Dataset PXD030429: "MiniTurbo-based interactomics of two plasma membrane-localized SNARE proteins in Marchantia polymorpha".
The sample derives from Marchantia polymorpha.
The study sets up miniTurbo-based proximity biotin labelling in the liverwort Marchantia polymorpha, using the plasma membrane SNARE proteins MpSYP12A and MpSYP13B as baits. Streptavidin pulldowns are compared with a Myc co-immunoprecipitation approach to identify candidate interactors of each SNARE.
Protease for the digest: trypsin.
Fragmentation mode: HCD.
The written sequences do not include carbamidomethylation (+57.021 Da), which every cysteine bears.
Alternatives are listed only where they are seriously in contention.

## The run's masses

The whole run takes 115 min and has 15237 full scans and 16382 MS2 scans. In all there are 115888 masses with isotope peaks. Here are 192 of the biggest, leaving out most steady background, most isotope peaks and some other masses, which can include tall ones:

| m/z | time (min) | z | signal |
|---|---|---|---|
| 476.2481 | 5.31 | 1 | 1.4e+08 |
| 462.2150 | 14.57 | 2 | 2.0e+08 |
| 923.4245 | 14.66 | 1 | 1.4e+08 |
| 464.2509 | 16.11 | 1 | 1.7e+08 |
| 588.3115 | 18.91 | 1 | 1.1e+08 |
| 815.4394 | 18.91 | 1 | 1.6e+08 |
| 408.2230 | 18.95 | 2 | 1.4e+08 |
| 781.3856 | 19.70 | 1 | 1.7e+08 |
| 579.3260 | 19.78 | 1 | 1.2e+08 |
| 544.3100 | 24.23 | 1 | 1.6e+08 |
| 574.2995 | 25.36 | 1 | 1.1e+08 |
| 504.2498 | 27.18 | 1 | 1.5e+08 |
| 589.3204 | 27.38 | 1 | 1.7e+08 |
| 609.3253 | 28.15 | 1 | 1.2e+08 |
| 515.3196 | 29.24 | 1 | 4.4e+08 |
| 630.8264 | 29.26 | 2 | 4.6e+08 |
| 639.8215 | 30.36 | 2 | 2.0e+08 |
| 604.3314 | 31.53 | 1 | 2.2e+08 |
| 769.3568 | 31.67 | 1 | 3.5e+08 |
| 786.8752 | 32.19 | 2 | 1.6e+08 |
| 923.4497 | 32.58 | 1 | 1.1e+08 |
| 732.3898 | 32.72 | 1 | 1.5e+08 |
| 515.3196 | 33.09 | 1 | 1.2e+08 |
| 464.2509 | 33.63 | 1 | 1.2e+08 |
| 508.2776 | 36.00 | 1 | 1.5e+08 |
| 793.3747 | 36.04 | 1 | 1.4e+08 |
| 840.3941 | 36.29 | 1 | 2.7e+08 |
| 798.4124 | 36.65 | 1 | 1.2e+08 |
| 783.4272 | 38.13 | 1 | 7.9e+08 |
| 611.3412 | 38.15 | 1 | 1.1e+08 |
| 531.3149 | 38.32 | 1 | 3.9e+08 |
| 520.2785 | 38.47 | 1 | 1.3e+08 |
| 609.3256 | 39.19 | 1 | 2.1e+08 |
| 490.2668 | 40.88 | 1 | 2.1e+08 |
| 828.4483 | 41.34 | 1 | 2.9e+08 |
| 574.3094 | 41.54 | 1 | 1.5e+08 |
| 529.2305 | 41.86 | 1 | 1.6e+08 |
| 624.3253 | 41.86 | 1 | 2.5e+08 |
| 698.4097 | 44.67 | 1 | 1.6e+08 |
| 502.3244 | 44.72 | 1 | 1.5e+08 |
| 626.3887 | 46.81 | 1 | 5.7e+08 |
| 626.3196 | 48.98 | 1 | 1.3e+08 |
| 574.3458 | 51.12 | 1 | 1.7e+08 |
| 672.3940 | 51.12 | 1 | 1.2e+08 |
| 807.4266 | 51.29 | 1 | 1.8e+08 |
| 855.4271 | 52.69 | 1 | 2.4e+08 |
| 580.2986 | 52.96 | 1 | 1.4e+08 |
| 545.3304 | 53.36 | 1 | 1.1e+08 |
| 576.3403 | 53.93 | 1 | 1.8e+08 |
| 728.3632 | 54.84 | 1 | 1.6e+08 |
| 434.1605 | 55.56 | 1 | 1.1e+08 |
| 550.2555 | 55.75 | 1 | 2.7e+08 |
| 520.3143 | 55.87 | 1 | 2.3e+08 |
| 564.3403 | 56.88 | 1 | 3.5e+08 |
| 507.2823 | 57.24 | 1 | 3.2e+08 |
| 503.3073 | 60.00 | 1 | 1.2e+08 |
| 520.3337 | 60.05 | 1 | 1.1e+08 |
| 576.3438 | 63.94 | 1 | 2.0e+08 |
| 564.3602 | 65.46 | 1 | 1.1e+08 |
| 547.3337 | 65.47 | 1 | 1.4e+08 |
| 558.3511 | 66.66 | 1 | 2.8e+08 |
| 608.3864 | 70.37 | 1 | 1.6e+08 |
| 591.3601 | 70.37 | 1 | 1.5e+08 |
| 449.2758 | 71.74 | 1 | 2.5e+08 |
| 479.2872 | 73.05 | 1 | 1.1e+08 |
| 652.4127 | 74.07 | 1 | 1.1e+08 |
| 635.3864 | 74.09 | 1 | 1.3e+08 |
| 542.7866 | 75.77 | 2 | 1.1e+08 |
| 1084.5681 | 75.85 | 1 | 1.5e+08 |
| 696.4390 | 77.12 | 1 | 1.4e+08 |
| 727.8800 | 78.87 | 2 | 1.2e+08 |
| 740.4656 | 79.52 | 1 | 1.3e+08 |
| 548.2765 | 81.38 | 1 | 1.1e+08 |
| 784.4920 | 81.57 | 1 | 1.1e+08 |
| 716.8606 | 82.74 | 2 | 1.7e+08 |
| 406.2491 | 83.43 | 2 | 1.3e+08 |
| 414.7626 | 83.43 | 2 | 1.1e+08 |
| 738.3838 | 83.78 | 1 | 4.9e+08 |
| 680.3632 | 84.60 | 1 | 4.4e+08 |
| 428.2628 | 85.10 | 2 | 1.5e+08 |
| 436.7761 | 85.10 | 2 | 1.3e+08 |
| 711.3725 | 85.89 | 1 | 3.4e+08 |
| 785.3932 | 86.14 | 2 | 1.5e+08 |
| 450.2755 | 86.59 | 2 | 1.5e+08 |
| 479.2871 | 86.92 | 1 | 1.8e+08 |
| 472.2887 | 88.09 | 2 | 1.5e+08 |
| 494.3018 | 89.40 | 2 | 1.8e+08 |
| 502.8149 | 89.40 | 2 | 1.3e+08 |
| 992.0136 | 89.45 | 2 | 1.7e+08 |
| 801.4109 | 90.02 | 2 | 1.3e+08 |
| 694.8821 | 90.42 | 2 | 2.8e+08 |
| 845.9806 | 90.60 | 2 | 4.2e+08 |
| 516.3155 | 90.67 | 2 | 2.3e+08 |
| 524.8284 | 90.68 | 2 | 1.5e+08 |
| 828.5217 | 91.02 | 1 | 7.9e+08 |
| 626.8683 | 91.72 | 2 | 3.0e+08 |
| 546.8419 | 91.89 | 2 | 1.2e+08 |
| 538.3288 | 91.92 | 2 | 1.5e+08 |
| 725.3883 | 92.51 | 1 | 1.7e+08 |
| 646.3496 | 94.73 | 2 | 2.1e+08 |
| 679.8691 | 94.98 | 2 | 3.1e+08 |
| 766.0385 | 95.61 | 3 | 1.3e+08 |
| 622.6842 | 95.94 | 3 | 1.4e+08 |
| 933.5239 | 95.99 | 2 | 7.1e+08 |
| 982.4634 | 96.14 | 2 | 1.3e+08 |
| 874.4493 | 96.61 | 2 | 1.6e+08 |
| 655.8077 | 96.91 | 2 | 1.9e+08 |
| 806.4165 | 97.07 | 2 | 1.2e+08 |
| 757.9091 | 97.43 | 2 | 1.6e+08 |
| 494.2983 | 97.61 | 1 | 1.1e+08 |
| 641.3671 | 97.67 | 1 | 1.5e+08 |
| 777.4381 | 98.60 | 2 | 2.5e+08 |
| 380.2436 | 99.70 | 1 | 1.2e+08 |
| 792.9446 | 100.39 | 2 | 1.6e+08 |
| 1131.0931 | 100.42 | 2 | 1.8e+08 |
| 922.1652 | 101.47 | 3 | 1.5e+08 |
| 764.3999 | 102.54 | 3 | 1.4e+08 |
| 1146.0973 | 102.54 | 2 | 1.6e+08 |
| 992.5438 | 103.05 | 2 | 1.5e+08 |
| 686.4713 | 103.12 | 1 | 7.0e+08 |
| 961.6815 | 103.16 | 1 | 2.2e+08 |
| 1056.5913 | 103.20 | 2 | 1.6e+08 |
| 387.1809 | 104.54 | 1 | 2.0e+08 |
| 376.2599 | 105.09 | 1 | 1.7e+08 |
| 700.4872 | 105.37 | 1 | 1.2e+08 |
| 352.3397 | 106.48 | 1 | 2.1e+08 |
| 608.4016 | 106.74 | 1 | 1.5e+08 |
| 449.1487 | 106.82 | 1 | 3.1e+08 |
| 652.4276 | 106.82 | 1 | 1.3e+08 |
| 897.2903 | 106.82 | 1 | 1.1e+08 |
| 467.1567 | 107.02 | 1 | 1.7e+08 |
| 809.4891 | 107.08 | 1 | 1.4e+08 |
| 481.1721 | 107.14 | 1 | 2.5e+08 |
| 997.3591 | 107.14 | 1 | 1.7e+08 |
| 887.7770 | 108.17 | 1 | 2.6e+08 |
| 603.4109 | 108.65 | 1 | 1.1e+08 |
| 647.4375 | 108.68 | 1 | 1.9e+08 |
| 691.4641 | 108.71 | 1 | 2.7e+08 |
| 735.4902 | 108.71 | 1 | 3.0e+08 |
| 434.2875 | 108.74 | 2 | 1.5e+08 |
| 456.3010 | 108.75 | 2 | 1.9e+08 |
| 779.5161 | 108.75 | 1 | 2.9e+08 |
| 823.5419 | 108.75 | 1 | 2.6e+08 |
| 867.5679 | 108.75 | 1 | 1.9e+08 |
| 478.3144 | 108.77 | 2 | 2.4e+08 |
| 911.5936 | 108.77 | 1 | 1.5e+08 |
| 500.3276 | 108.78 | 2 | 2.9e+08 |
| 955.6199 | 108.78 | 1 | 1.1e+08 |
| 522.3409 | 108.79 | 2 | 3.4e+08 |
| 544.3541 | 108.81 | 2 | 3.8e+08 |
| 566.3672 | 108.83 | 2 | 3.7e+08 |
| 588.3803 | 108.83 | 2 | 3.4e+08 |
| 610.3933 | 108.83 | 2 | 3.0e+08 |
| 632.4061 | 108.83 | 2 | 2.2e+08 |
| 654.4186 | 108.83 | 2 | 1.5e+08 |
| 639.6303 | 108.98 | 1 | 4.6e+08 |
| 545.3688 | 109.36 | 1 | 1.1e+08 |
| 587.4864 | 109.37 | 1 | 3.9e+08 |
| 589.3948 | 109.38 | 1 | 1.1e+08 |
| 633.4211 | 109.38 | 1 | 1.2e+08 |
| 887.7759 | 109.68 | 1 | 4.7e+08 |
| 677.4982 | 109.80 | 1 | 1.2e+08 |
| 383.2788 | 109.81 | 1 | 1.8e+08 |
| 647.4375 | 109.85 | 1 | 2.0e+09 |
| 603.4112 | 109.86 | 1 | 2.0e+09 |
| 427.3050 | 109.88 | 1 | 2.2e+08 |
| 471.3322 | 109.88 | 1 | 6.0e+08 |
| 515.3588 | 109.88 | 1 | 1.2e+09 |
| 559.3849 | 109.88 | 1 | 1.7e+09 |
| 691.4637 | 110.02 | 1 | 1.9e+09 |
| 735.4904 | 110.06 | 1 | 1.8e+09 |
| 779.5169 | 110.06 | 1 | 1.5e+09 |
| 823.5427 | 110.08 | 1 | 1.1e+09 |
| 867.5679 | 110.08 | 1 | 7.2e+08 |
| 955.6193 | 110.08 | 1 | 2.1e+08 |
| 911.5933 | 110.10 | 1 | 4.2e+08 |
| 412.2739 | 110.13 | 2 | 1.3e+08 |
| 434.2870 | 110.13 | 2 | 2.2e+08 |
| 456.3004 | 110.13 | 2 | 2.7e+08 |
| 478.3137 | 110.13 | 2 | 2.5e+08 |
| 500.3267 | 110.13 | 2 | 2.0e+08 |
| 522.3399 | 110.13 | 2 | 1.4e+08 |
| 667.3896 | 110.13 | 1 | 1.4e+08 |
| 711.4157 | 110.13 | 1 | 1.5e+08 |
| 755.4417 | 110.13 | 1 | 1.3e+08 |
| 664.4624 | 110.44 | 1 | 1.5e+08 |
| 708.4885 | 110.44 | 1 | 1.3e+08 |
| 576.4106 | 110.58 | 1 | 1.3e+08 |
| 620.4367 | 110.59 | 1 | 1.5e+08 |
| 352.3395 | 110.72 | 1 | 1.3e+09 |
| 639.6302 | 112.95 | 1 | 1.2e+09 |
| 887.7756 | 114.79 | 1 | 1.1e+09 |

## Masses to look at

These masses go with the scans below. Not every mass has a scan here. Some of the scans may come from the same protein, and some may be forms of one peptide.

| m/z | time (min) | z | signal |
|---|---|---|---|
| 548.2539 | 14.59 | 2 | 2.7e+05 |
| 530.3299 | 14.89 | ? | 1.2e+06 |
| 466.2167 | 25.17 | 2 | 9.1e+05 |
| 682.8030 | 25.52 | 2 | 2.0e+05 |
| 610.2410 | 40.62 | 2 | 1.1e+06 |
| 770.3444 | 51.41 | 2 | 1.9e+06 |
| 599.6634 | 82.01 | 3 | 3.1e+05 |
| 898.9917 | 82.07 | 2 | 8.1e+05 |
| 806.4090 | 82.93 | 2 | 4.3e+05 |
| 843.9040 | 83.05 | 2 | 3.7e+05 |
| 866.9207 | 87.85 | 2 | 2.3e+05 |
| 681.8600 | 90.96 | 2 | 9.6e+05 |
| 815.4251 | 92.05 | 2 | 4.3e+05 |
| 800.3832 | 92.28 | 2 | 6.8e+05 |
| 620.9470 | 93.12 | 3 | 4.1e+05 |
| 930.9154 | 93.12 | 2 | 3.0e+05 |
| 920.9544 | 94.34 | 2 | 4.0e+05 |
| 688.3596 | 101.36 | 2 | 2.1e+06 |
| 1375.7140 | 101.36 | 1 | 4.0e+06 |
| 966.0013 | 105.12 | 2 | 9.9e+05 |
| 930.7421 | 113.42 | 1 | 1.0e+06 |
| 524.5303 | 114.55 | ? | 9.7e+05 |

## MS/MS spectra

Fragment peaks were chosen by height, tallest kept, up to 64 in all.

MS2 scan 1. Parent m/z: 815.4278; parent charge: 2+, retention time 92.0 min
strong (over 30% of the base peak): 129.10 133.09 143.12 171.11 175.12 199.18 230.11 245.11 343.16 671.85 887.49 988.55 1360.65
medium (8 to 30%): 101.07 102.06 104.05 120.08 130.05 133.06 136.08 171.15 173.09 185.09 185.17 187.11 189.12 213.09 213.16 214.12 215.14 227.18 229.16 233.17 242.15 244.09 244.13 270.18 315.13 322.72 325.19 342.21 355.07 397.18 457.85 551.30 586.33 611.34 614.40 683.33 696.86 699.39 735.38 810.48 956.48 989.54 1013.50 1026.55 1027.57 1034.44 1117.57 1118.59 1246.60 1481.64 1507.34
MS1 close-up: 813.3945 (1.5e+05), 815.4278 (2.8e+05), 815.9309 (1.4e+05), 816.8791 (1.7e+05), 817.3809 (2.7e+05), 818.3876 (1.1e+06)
Peak labels:
ion	m/z
y1 +R	175.12
y5	614.40
y8 +ASD	887.49
y9 +T	988.55
y10 +E	1117.57
y11 +E	1246.60
y12 +N	1360.65
b2 +AV	171.11
b3 +V	270.18
a2	143.12
int VNE	343.16
Imm-E	102.06
Peptide call: AVVNEETASDVNLLR
Certainty: very high, 99%

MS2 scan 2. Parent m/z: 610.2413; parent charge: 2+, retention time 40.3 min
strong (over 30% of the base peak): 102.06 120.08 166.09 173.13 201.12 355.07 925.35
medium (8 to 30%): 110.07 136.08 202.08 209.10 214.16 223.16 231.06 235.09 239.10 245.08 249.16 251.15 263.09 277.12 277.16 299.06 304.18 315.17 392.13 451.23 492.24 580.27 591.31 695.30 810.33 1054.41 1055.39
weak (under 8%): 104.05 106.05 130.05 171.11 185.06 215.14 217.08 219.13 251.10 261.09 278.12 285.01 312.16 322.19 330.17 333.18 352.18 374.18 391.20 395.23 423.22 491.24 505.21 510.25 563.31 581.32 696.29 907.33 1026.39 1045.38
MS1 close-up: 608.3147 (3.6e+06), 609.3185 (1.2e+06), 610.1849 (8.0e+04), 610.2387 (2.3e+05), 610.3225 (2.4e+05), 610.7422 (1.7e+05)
Peak labels:
ion	m/z
y1 +F	166.09
b2 +HI	251.15
b3 +A	322.19
b4 +E	451.23
b5 +E	580.27
b6 +D	695.30
b7 +D	810.33
b8 +D	925.35
b9 +E	1054.41
y2-H2O	277.12
b3-H2O	304.18
a2	223.16
int ED-CO	217.08
int DD	231.06
int ED	245.08
Imm-E	102.06
Imm-H	110.07
Imm-F	120.08
Peptide call: HIAEEDDDEF
Certainty: very high, 99%

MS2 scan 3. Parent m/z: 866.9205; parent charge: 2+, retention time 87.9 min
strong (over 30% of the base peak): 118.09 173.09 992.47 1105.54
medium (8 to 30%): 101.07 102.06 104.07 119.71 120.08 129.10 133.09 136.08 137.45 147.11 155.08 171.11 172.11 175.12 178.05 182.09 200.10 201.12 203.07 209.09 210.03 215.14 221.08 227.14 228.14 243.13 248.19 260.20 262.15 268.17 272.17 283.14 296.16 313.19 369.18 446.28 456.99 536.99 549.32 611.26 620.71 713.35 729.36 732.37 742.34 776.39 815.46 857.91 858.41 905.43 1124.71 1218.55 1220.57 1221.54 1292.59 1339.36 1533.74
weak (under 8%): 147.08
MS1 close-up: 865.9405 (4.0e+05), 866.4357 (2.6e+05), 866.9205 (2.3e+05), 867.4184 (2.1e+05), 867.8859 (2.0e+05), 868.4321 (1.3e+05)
Peak labels:
ion	m/z
y1 +R	175.12
y2 +S	262.15
y4 +AL	446.28
y7 +TND	776.39
y8 +E	905.43
y9 +S	992.47
y10 +L	1105.54
y11 +D	1220.57
y14 +IEA	1533.74
b2 +QA	200.10
b3 +I	313.19
b2-H2O	182.09
b3-NH3	296.16
b6-NH3	611.26
a1	101.07
a2	172.11
p-H2O^2+	857.91
p-NH3^2+	858.41
Imm-E	102.06
Peptide call: QAIEADLSETNDALSR
Certainty: very high, 99%

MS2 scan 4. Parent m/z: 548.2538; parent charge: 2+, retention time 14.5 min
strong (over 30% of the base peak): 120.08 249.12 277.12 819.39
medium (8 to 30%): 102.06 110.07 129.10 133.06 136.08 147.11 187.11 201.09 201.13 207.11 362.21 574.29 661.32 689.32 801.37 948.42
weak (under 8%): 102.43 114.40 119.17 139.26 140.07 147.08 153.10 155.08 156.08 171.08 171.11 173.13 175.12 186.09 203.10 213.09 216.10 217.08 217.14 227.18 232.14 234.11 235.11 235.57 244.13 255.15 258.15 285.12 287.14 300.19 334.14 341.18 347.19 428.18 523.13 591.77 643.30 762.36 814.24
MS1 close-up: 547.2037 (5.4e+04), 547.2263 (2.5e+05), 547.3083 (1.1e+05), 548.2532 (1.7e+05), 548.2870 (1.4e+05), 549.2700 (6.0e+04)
Peak labels:
ion	m/z
y1 +K	147.11
y3 +SQ	362.21
y5 +PD	574.29
y6 +S	661.32
y7 +T	762.36
y8 +G	819.39
b2 +FE	277.12
b3 +G	334.14
y1-H2O	129.10
y2-NH3	258.15
y6-H2O	643.30
y8-H2O	801.37
a2	249.12
int PD	213.09
int SQ	216.10
int PDSQ	428.18
Imm-E	102.06
Imm-F	120.08
Peptide call: FEGTSPDSQK
Certainty: very high, 99%

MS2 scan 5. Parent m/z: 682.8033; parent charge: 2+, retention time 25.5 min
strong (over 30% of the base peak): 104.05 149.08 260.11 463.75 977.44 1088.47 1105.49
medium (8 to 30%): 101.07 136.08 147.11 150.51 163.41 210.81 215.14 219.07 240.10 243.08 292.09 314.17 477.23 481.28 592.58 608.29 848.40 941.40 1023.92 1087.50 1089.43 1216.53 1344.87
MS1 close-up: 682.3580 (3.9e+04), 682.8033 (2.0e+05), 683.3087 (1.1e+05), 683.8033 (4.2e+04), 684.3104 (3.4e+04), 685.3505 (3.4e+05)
Peak labels:
ion	m/z
y1 +K	147.11
y4 +NTD	477.23
y7 +EEL	848.40
y8 +E	977.44
y9 +Q	1105.49
b2 +MQ	260.11
y9-H2O	1087.50
y9-NH3	1088.47
y10-NH3	1216.53
y10-H2O^2+	608.29
b2-NH3	243.08
Imm-Q	101.07
Imm-M	104.05
Peptide call: MQQEEELNTDK
Certainty: very high, 99%

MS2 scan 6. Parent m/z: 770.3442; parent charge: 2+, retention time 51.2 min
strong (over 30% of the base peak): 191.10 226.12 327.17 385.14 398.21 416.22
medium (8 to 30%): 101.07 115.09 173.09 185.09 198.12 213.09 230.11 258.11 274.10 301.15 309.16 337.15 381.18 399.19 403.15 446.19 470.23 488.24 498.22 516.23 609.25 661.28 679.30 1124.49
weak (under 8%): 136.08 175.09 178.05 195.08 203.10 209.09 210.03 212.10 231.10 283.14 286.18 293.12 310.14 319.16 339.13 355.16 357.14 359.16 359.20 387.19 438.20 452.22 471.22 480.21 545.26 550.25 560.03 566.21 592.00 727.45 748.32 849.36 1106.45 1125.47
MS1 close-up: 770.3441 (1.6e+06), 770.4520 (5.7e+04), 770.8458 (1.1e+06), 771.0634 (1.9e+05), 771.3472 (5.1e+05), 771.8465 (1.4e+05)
Peak labels:
ion	m/z
y2 +TA	191.10
y3 +Q	319.16
y4 +P	416.22
y5 +E	545.26
b2 +ET	231.10
b4 +GD	403.15
b5 +I	516.23
b6 +Y	679.30
b10	1124.49
y2-H2O	173.09
y3-H2O	301.15
y4-H2O	398.21
y4-NH3	399.19
b2-H2O	213.09
b4-H2O	385.14
b5-H2O	498.22
b6-H2O	661.28
b7-H2O	748.32
a2	203.10
a5	488.24
int PQ-CO	198.12
int TQ-H2O	212.10
int PQ	226.12
int TQ	230.11
int QE	258.11
int TGD	274.10
int PQT-H2O	309.16
int PQT	327.17
int QEP-H2O	337.15
int QEP	355.16
int TQE	359.16
int TGDI	387.19
int STQE	446.19
int YSTQ	480.21
Imm-Q	101.07
Imm-Y	136.08
Peptide call: ETGDIYSTQEPQTA
Certainty: very high, 99%

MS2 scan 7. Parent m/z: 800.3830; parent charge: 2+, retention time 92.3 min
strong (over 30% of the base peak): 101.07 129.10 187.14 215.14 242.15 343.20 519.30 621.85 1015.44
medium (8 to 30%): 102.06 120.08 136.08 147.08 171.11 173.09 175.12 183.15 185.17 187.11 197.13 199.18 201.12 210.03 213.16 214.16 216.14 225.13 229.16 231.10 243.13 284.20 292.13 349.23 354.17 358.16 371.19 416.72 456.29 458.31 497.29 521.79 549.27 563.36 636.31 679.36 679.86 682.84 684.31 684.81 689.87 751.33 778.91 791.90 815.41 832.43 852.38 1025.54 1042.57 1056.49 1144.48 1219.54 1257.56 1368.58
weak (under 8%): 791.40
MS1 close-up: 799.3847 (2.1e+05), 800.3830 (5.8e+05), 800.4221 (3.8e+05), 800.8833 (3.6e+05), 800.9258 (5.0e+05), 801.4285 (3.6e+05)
Peak labels:
ion	m/z
y2 +CL	292.13
y4 +KE	549.27
y5 +S	636.31
y6 +D	751.33
y7 +T	852.38
y8 +Y	1015.44
y9 +E	1144.48
y10 +L	1257.56
b2 +TI	215.14
b3 +Q	343.20
b4 +L	456.29
y11-NH3	1368.58
y11-H2O^2+	684.31
y11-NH3^2+	684.81
b2-H2O	197.13
a2	187.14
int QLE	371.19
Imm-Q	101.07
Imm-E	102.06
Imm-Y	136.08
Peptide call: TIQLEYTDSKECL
Certainty: very high, 99%

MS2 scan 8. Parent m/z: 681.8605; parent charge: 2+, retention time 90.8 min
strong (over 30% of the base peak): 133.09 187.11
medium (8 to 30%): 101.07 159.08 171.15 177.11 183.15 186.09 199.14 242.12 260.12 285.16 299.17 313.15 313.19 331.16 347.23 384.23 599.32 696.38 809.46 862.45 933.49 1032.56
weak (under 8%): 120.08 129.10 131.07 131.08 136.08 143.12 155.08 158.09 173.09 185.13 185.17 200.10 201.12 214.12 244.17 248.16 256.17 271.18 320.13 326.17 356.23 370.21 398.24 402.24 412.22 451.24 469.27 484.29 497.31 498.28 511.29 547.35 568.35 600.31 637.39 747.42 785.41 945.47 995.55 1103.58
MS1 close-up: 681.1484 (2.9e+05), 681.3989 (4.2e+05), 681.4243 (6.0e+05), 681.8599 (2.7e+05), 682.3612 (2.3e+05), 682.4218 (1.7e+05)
Peak labels:
ion	m/z
y2 +TK	248.16
y3 +V	347.23
y5 +SI	547.35
y7 +AE	747.42
y8 +D	862.45
y9 +A	933.49
y10 +V	1032.56
b2 +SA	159.08
b3 +T	260.12
b4 +A	331.16
y1-H2O	129.10
b3-H2O	242.12
b4-H2O	313.15
b5-H2O	412.22
a2	131.08
Peptide call: SATAVADAESIVTK
Certainty: very high, 99%

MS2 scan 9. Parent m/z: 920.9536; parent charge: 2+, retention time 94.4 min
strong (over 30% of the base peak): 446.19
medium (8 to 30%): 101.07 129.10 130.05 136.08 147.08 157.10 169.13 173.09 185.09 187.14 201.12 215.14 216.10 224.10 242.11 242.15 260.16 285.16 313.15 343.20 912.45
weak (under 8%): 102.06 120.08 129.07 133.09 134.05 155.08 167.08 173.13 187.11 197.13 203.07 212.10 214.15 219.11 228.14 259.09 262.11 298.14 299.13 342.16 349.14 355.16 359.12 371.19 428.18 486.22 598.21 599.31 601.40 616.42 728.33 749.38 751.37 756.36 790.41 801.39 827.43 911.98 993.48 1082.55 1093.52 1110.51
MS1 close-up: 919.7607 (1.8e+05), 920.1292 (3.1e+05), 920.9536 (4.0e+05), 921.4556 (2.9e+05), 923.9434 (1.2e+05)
Compared with scan 7, the neutral mass is about 241.14 Da heavier. Shared peaks include scan 7's b2 and b3. Moved by the same mass: scan 7's y4 to 790.41 (y6 here), y7 to 1093.52 (y9 here).
Peak labels:
ion	m/z
y1 +Q	147.08
y2 +L	260.16
y6	790.41
y9 +TDS	1093.52
b2 +TI	215.14
b3 +Q	343.20
y1-H2O	129.07
y1-NH3	130.05
y2-H2O	242.15
b2-H2O	197.13
a2	187.14
p-NH3^2+	912.45
Imm-Q	101.07
Imm-E	102.06
Imm-Y	136.08
Peptide call: TIQLEYTDSKECLLQ
Certainty: high, 85%

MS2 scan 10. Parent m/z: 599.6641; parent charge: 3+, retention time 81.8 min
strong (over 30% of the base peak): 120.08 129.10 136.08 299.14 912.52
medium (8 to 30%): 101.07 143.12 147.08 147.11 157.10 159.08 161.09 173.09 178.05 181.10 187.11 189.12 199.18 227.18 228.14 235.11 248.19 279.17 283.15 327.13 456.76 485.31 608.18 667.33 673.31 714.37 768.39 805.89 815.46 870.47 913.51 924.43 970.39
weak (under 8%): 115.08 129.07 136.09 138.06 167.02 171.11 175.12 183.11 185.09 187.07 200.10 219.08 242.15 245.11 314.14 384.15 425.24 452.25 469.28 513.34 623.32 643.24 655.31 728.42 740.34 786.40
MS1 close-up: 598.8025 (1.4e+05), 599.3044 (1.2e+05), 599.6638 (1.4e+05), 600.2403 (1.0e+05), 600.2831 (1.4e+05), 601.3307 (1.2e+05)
Peak labels:
ion	m/z
y1 +K	147.11
y5	513.34
y8 +SQS	815.46
y9 +P	912.52
y9^2+	456.76
b2 +VG	157.10
b8	673.31
b9 +I	786.40
b8-H2O	655.31
b9-H2O	768.39
a2	129.10
int GAI	242.15
Imm-Q	101.07
Peptide call: VGEATSGAIVPSQSPAVVK
Certainty: high, 90%

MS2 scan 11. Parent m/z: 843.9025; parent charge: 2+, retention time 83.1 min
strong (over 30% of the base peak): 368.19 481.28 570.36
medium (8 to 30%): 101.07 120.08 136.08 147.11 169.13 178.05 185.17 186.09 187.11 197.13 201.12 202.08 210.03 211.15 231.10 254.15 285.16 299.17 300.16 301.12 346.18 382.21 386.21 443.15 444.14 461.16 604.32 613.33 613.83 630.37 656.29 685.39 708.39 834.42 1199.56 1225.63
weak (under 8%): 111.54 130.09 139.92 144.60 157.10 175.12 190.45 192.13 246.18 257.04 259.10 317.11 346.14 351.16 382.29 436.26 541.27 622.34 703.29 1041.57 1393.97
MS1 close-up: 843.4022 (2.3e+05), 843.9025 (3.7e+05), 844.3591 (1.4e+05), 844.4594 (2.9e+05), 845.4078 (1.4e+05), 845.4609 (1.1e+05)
Peak labels:
ion	m/z
y1 +K	147.11
y2 +V	246.18
y6	570.36
y7 +D	685.39
y10 +DQI	1041.57
y12 +PS	1225.63
y12^2+	613.33
b3 +GSN	259.10
b4 +S	346.14
b5 +D	461.16
y1-NH3	130.09
y12-H2O^2+	604.32
b5-H2O	443.15
b5-NH3	444.14
int NSD	317.11
int PSDQID	656.29
Imm-Q	101.07
y12^2+ iso1	613.83
Peptide call: GSNSDPSDQIDPGGLVK isolated at M+1
Certainty: very high, 99%

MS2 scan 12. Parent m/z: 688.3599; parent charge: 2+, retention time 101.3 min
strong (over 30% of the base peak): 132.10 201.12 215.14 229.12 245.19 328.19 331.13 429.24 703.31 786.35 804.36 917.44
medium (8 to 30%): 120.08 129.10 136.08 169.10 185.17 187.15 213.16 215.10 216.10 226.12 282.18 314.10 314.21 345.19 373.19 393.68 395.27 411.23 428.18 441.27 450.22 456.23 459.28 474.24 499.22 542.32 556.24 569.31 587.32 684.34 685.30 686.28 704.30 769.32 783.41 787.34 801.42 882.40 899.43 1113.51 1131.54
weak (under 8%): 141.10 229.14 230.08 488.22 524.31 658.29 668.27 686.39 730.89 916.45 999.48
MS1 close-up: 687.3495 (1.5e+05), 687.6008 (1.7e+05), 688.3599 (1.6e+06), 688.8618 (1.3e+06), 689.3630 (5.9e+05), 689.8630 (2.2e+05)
Peak labels:
ion	m/z
y1 +L	132.10
y2 +L	245.19
y4 +VD	459.28
b2 +TN	216.10
b3 +D	331.13
b4 +P	428.18
b5 +A	499.22
b6 +G	556.24
b7 +F	703.31
b8 +T	804.36
b9 +I	917.44
b11 +VD	1131.54
y4-H2O	441.27
b3-NH3	314.10
b7-H2O	685.30
b7-NH3	686.28
b8-H2O	786.35
b8-NH3	787.34
b9-H2O	899.43
b10-NH3	999.48
int PA-CO	141.10
int PA	169.10
int IV-CO	185.17
int TI-CO	187.15
int DL-CO	201.12
int IV	213.16
int VD	215.10
int TI	215.14
int PAG	226.12
int DL	229.12
int ND	230.08
int TIV	314.21
int IVD	328.19
int PAGF	373.19
int TIVD	429.24
int PAGFT	474.24
Imm-F	120.08
Peptide call: TNDPAGFTIVDLL
Certainty: very high, 99%

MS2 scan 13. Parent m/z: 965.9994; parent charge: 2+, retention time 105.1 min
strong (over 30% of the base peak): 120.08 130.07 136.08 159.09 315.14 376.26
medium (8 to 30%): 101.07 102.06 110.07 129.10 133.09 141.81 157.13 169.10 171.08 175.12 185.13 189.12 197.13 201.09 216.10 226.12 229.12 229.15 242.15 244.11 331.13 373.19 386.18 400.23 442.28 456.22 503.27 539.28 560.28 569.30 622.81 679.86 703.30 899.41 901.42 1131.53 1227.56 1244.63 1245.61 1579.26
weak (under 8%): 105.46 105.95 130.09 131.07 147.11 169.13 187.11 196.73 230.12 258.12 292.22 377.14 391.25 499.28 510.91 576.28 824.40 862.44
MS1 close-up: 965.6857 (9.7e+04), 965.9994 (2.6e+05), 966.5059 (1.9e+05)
Against scan 12, the neutral mass is about 555.28 Da heavier. The peaks in common include that scan's b2, b3, b7 and b11.
Peak labels:
ion	m/z
y2 +LG	189.12
y5 +WGA	503.27
b2 +TN	216.10
b3 +D	331.13
b7	703.30
b11	1131.53
b12 +L	1244.63
y3-H2O	242.15
b9-H2O	899.41
int PAG	226.12
int AWG	315.14
int PAGF	373.19
int AWGA	386.18
Imm-F	120.08
Imm-W	159.09
Peptide call: TNDPAGFTIVDLLAWGALG
Certainty: high, 90%

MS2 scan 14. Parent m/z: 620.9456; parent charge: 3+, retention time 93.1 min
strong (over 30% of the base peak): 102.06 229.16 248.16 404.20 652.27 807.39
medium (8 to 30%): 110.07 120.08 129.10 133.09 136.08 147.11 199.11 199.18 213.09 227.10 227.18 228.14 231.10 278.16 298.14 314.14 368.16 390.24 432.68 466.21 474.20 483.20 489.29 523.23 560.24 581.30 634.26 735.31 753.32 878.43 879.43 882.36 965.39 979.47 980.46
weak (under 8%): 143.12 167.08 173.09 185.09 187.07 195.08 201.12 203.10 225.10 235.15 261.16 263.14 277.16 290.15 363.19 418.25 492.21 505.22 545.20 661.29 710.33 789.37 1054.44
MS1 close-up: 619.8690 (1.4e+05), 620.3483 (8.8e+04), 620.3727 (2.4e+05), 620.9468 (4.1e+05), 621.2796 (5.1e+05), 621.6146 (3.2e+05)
Peak labels:
ion	m/z
y1 +K	147.11
y2 +T	248.16
y3 +D	363.19
y5 +AF	581.30
y6 +E	710.33
y7 +P	807.39
y7^2+	404.20
y8 +A	878.43
y9 +T	979.47
b2 +HS	225.10
b5 +GPS	466.21
b6 +G	523.23
b7 +E	652.27
b8 +T	753.32
b9 +E	882.36
b10^2+ +T	492.21
b11 +A	1054.44
y1-H2O	129.10
y3-H2O^2+	173.09
b7-H2O	634.26
b8-H2O	735.31
b8-H2O^2+	368.16
b9-H2O^2+	432.68
b10-H2O	965.39
b10-H2O^2+	483.20
int PS-H2O	167.08
int PS	185.09
int GE	187.07
int PE-CO	199.11
int ET-CO	203.10
int ET-H2O	213.09
int PE	227.10
int ET	231.10
int APE	298.14
int PEAFD	560.24
int PEAFDT	661.29
Imm-E	102.06
Imm-H	110.07
Imm-F	120.08
Peptide call: HSGPSGETETAPEAFDTK
Certainty: very high, 99%

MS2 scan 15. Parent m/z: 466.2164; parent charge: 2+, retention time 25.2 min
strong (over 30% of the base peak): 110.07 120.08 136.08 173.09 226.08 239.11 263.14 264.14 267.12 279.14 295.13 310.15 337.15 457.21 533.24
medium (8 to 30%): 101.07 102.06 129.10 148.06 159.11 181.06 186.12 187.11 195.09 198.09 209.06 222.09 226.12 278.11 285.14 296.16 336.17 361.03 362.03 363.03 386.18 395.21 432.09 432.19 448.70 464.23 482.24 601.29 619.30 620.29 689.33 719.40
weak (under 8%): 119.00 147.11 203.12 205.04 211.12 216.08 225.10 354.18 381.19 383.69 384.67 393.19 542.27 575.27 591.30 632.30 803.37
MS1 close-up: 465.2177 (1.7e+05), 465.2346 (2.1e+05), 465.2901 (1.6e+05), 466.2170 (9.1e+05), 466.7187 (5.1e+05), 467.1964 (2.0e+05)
Peak labels:
ion	m/z
y1 +E	148.06
y2 +F	295.13
y3 +H	432.19
y4 +T	533.24
y5 +V	632.30
y6 +G	689.33
y7 +N	803.37
y6-H2O^2+	336.17
b2-H2O	225.10
b2-NH3	226.08
b4-H2O	381.19
b5-H2O	482.24
b6-H2O	619.30
b6-H2O^2+	310.15
b7-H2O^2+	383.69
a1	101.07
p-H2O^2+	457.21
int THF	386.18
int GVTH	395.21
Imm-E	102.06
Imm-H	110.07
Imm-F	120.08
Peptide call: QNGVTHFE
Certainty: very high, 99%

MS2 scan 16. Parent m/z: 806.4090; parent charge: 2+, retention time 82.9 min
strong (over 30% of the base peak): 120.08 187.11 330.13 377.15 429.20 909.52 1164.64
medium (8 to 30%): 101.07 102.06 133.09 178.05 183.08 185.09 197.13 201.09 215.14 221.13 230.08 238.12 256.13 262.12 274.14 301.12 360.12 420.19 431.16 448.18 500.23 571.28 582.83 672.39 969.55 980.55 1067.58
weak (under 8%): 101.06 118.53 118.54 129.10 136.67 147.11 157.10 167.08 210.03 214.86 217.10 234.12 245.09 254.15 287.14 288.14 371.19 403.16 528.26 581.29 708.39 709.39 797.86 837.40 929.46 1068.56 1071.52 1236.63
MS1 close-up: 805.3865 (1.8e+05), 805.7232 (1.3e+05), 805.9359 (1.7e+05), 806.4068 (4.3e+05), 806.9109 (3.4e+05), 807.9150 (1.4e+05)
Peak labels:
ion	m/z
y2 +PA	187.11
y3 +S	274.14
y9	909.52
y10 +A	980.55
y11 +S	1067.58
y12 +P	1164.64
y12^2+	582.83
b2 +FN	262.12
b3 +D	377.15
b4 +A	448.18
y3-H2O	256.13
b2-NH3	245.09
b3-NH3	360.12
b4-NH3	431.16
a2	234.12
a4	420.19
int PS-CO	157.10
int PS-H2O	167.08
int PS	185.09
int PV	197.13
int ND	230.08
int NDA	301.12
Imm-F	120.08
Peptide call: FNDAPSAPSVRPVSPA
Certainty: very high, 99%

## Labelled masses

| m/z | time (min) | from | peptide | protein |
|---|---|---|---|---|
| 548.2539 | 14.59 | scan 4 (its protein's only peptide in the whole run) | FEGTSPDSQK | DNA-repair protein Xrcc1 N-terminal domain-containing protein (A0AAF6BHW3) (rests on one peptide) |
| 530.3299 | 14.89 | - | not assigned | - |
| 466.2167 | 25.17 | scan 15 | QNGVTHFE | Photosystem I reaction center subunit V, chloroplastic (A0A176VEM1) |
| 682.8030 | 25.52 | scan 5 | MQQEEELNTDK | Kinesin motor domain-containing protein (A0A176W768) |
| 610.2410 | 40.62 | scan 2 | HIAEEDDDEF | PCI domain-containing protein (A0A176VMY3) |
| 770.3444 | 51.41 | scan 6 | ETGDIYSTQEPQTA | PCI domain-containing protein (A0A176VMY3) |
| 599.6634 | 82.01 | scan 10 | VGEATSGAIVPSQSPAVVK | Enhancer of mRNA-decapping protein 4 C-terminal domain-containing protein (A0A176WFF4) |
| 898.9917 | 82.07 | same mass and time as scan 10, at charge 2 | VGEATSGAIVPSQSPAVVK | Enhancer of mRNA-decapping protein 4 C-terminal domain-containing protein (A0A176WFF4) |
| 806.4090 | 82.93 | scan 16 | FNDAPSAPSVRPVSPA | Enhancer of mRNA-decapping protein 4 C-terminal domain-containing protein (A0A176WFF4) |
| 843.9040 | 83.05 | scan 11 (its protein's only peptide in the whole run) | GSNSDPSDQIDPGGLVK isolated at M+1 | DNA-repair protein Xrcc1 N-terminal domain-containing protein (A0AAF6BHW3) (rests on one peptide) |
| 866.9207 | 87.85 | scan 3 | QAIEADLSETNDALSR | Enhancer of mRNA-decapping protein 4 C-terminal domain-containing protein (A0A176WFF4) |
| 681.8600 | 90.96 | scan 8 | SATAVADAESIVTK | PCI domain-containing protein (A0A176VMY3) |
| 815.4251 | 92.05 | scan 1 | AVVNEETASDVNLLR | Kinesin motor domain-containing protein (A0A176W768) |
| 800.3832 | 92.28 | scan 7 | TIQLEYTDSKECL | PCI domain-containing protein (A0A176VMY3) |
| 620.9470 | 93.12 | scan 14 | HSGPSGETETAPEAFDTK | 4-hydroxy-3-methylbut-2-enyl diphosphate reductase (A0A176WHG2) |
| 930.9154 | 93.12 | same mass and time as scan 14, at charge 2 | HSGPSGETETAPEAFDTK | 4-hydroxy-3-methylbut-2-enyl diphosphate reductase (A0A176WHG2) |
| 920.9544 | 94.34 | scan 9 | TIQLEYTDSKECLLQ | PCI domain-containing protein (A0A176VMY3) |
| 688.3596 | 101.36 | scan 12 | TNDPAGFTIVDLL | Photosystem I reaction center subunit V, chloroplastic (A0A176VEM1) |
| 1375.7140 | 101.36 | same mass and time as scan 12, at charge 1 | TNDPAGFTIVDLL | Photosystem I reaction center subunit V, chloroplastic (A0A176VEM1) |
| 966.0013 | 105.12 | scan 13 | TNDPAGFTIVDLLAWGALG | Photosystem I reaction center subunit V, chloroplastic (A0A176VEM1) |
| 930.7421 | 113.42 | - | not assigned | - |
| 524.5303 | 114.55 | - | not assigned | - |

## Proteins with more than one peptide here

- Scans 1 and 5: 2 peptides of Kinesin motor domain-containing protein (AXG93_2490s1000, A0A176W768). These scans cover residues 283-293 and 507-521 of its 1572 residues.
- Scans 2, 6, 7, 8 and 9: 5 peptides of PCI domain-containing protein (AXG93_4170s1120, A0A176VMY3). These scans cover residues 671-685, 803-816, 838-851 and 900-909 of its 909 residues.
- Scans 3, 10 and 16: 3 peptides of Enhancer of mRNA-decapping protein 4 C-terminal domain-containing protein (AXG93_4421s1190, A0A176WFF4). These scans cover residues 791-822 and 1082-1100 of its 1590 residues.
- Scans 4 and 11: 2 peptides of DNA-repair protein Xrcc1 N-terminal domain-containing protein (Mp_5g13240, A0AAF6BHW3). These scans cover residues 724-733 and 1151-1167 of its 2257 residues.
- Scans 12, 13 and 15: 3 peptides of Photosystem I reaction center subunit V, chloroplastic (AXG93_698s1270, A0A176VEM1). These scans cover residues 156-163 and 178-196 of its 215 residues.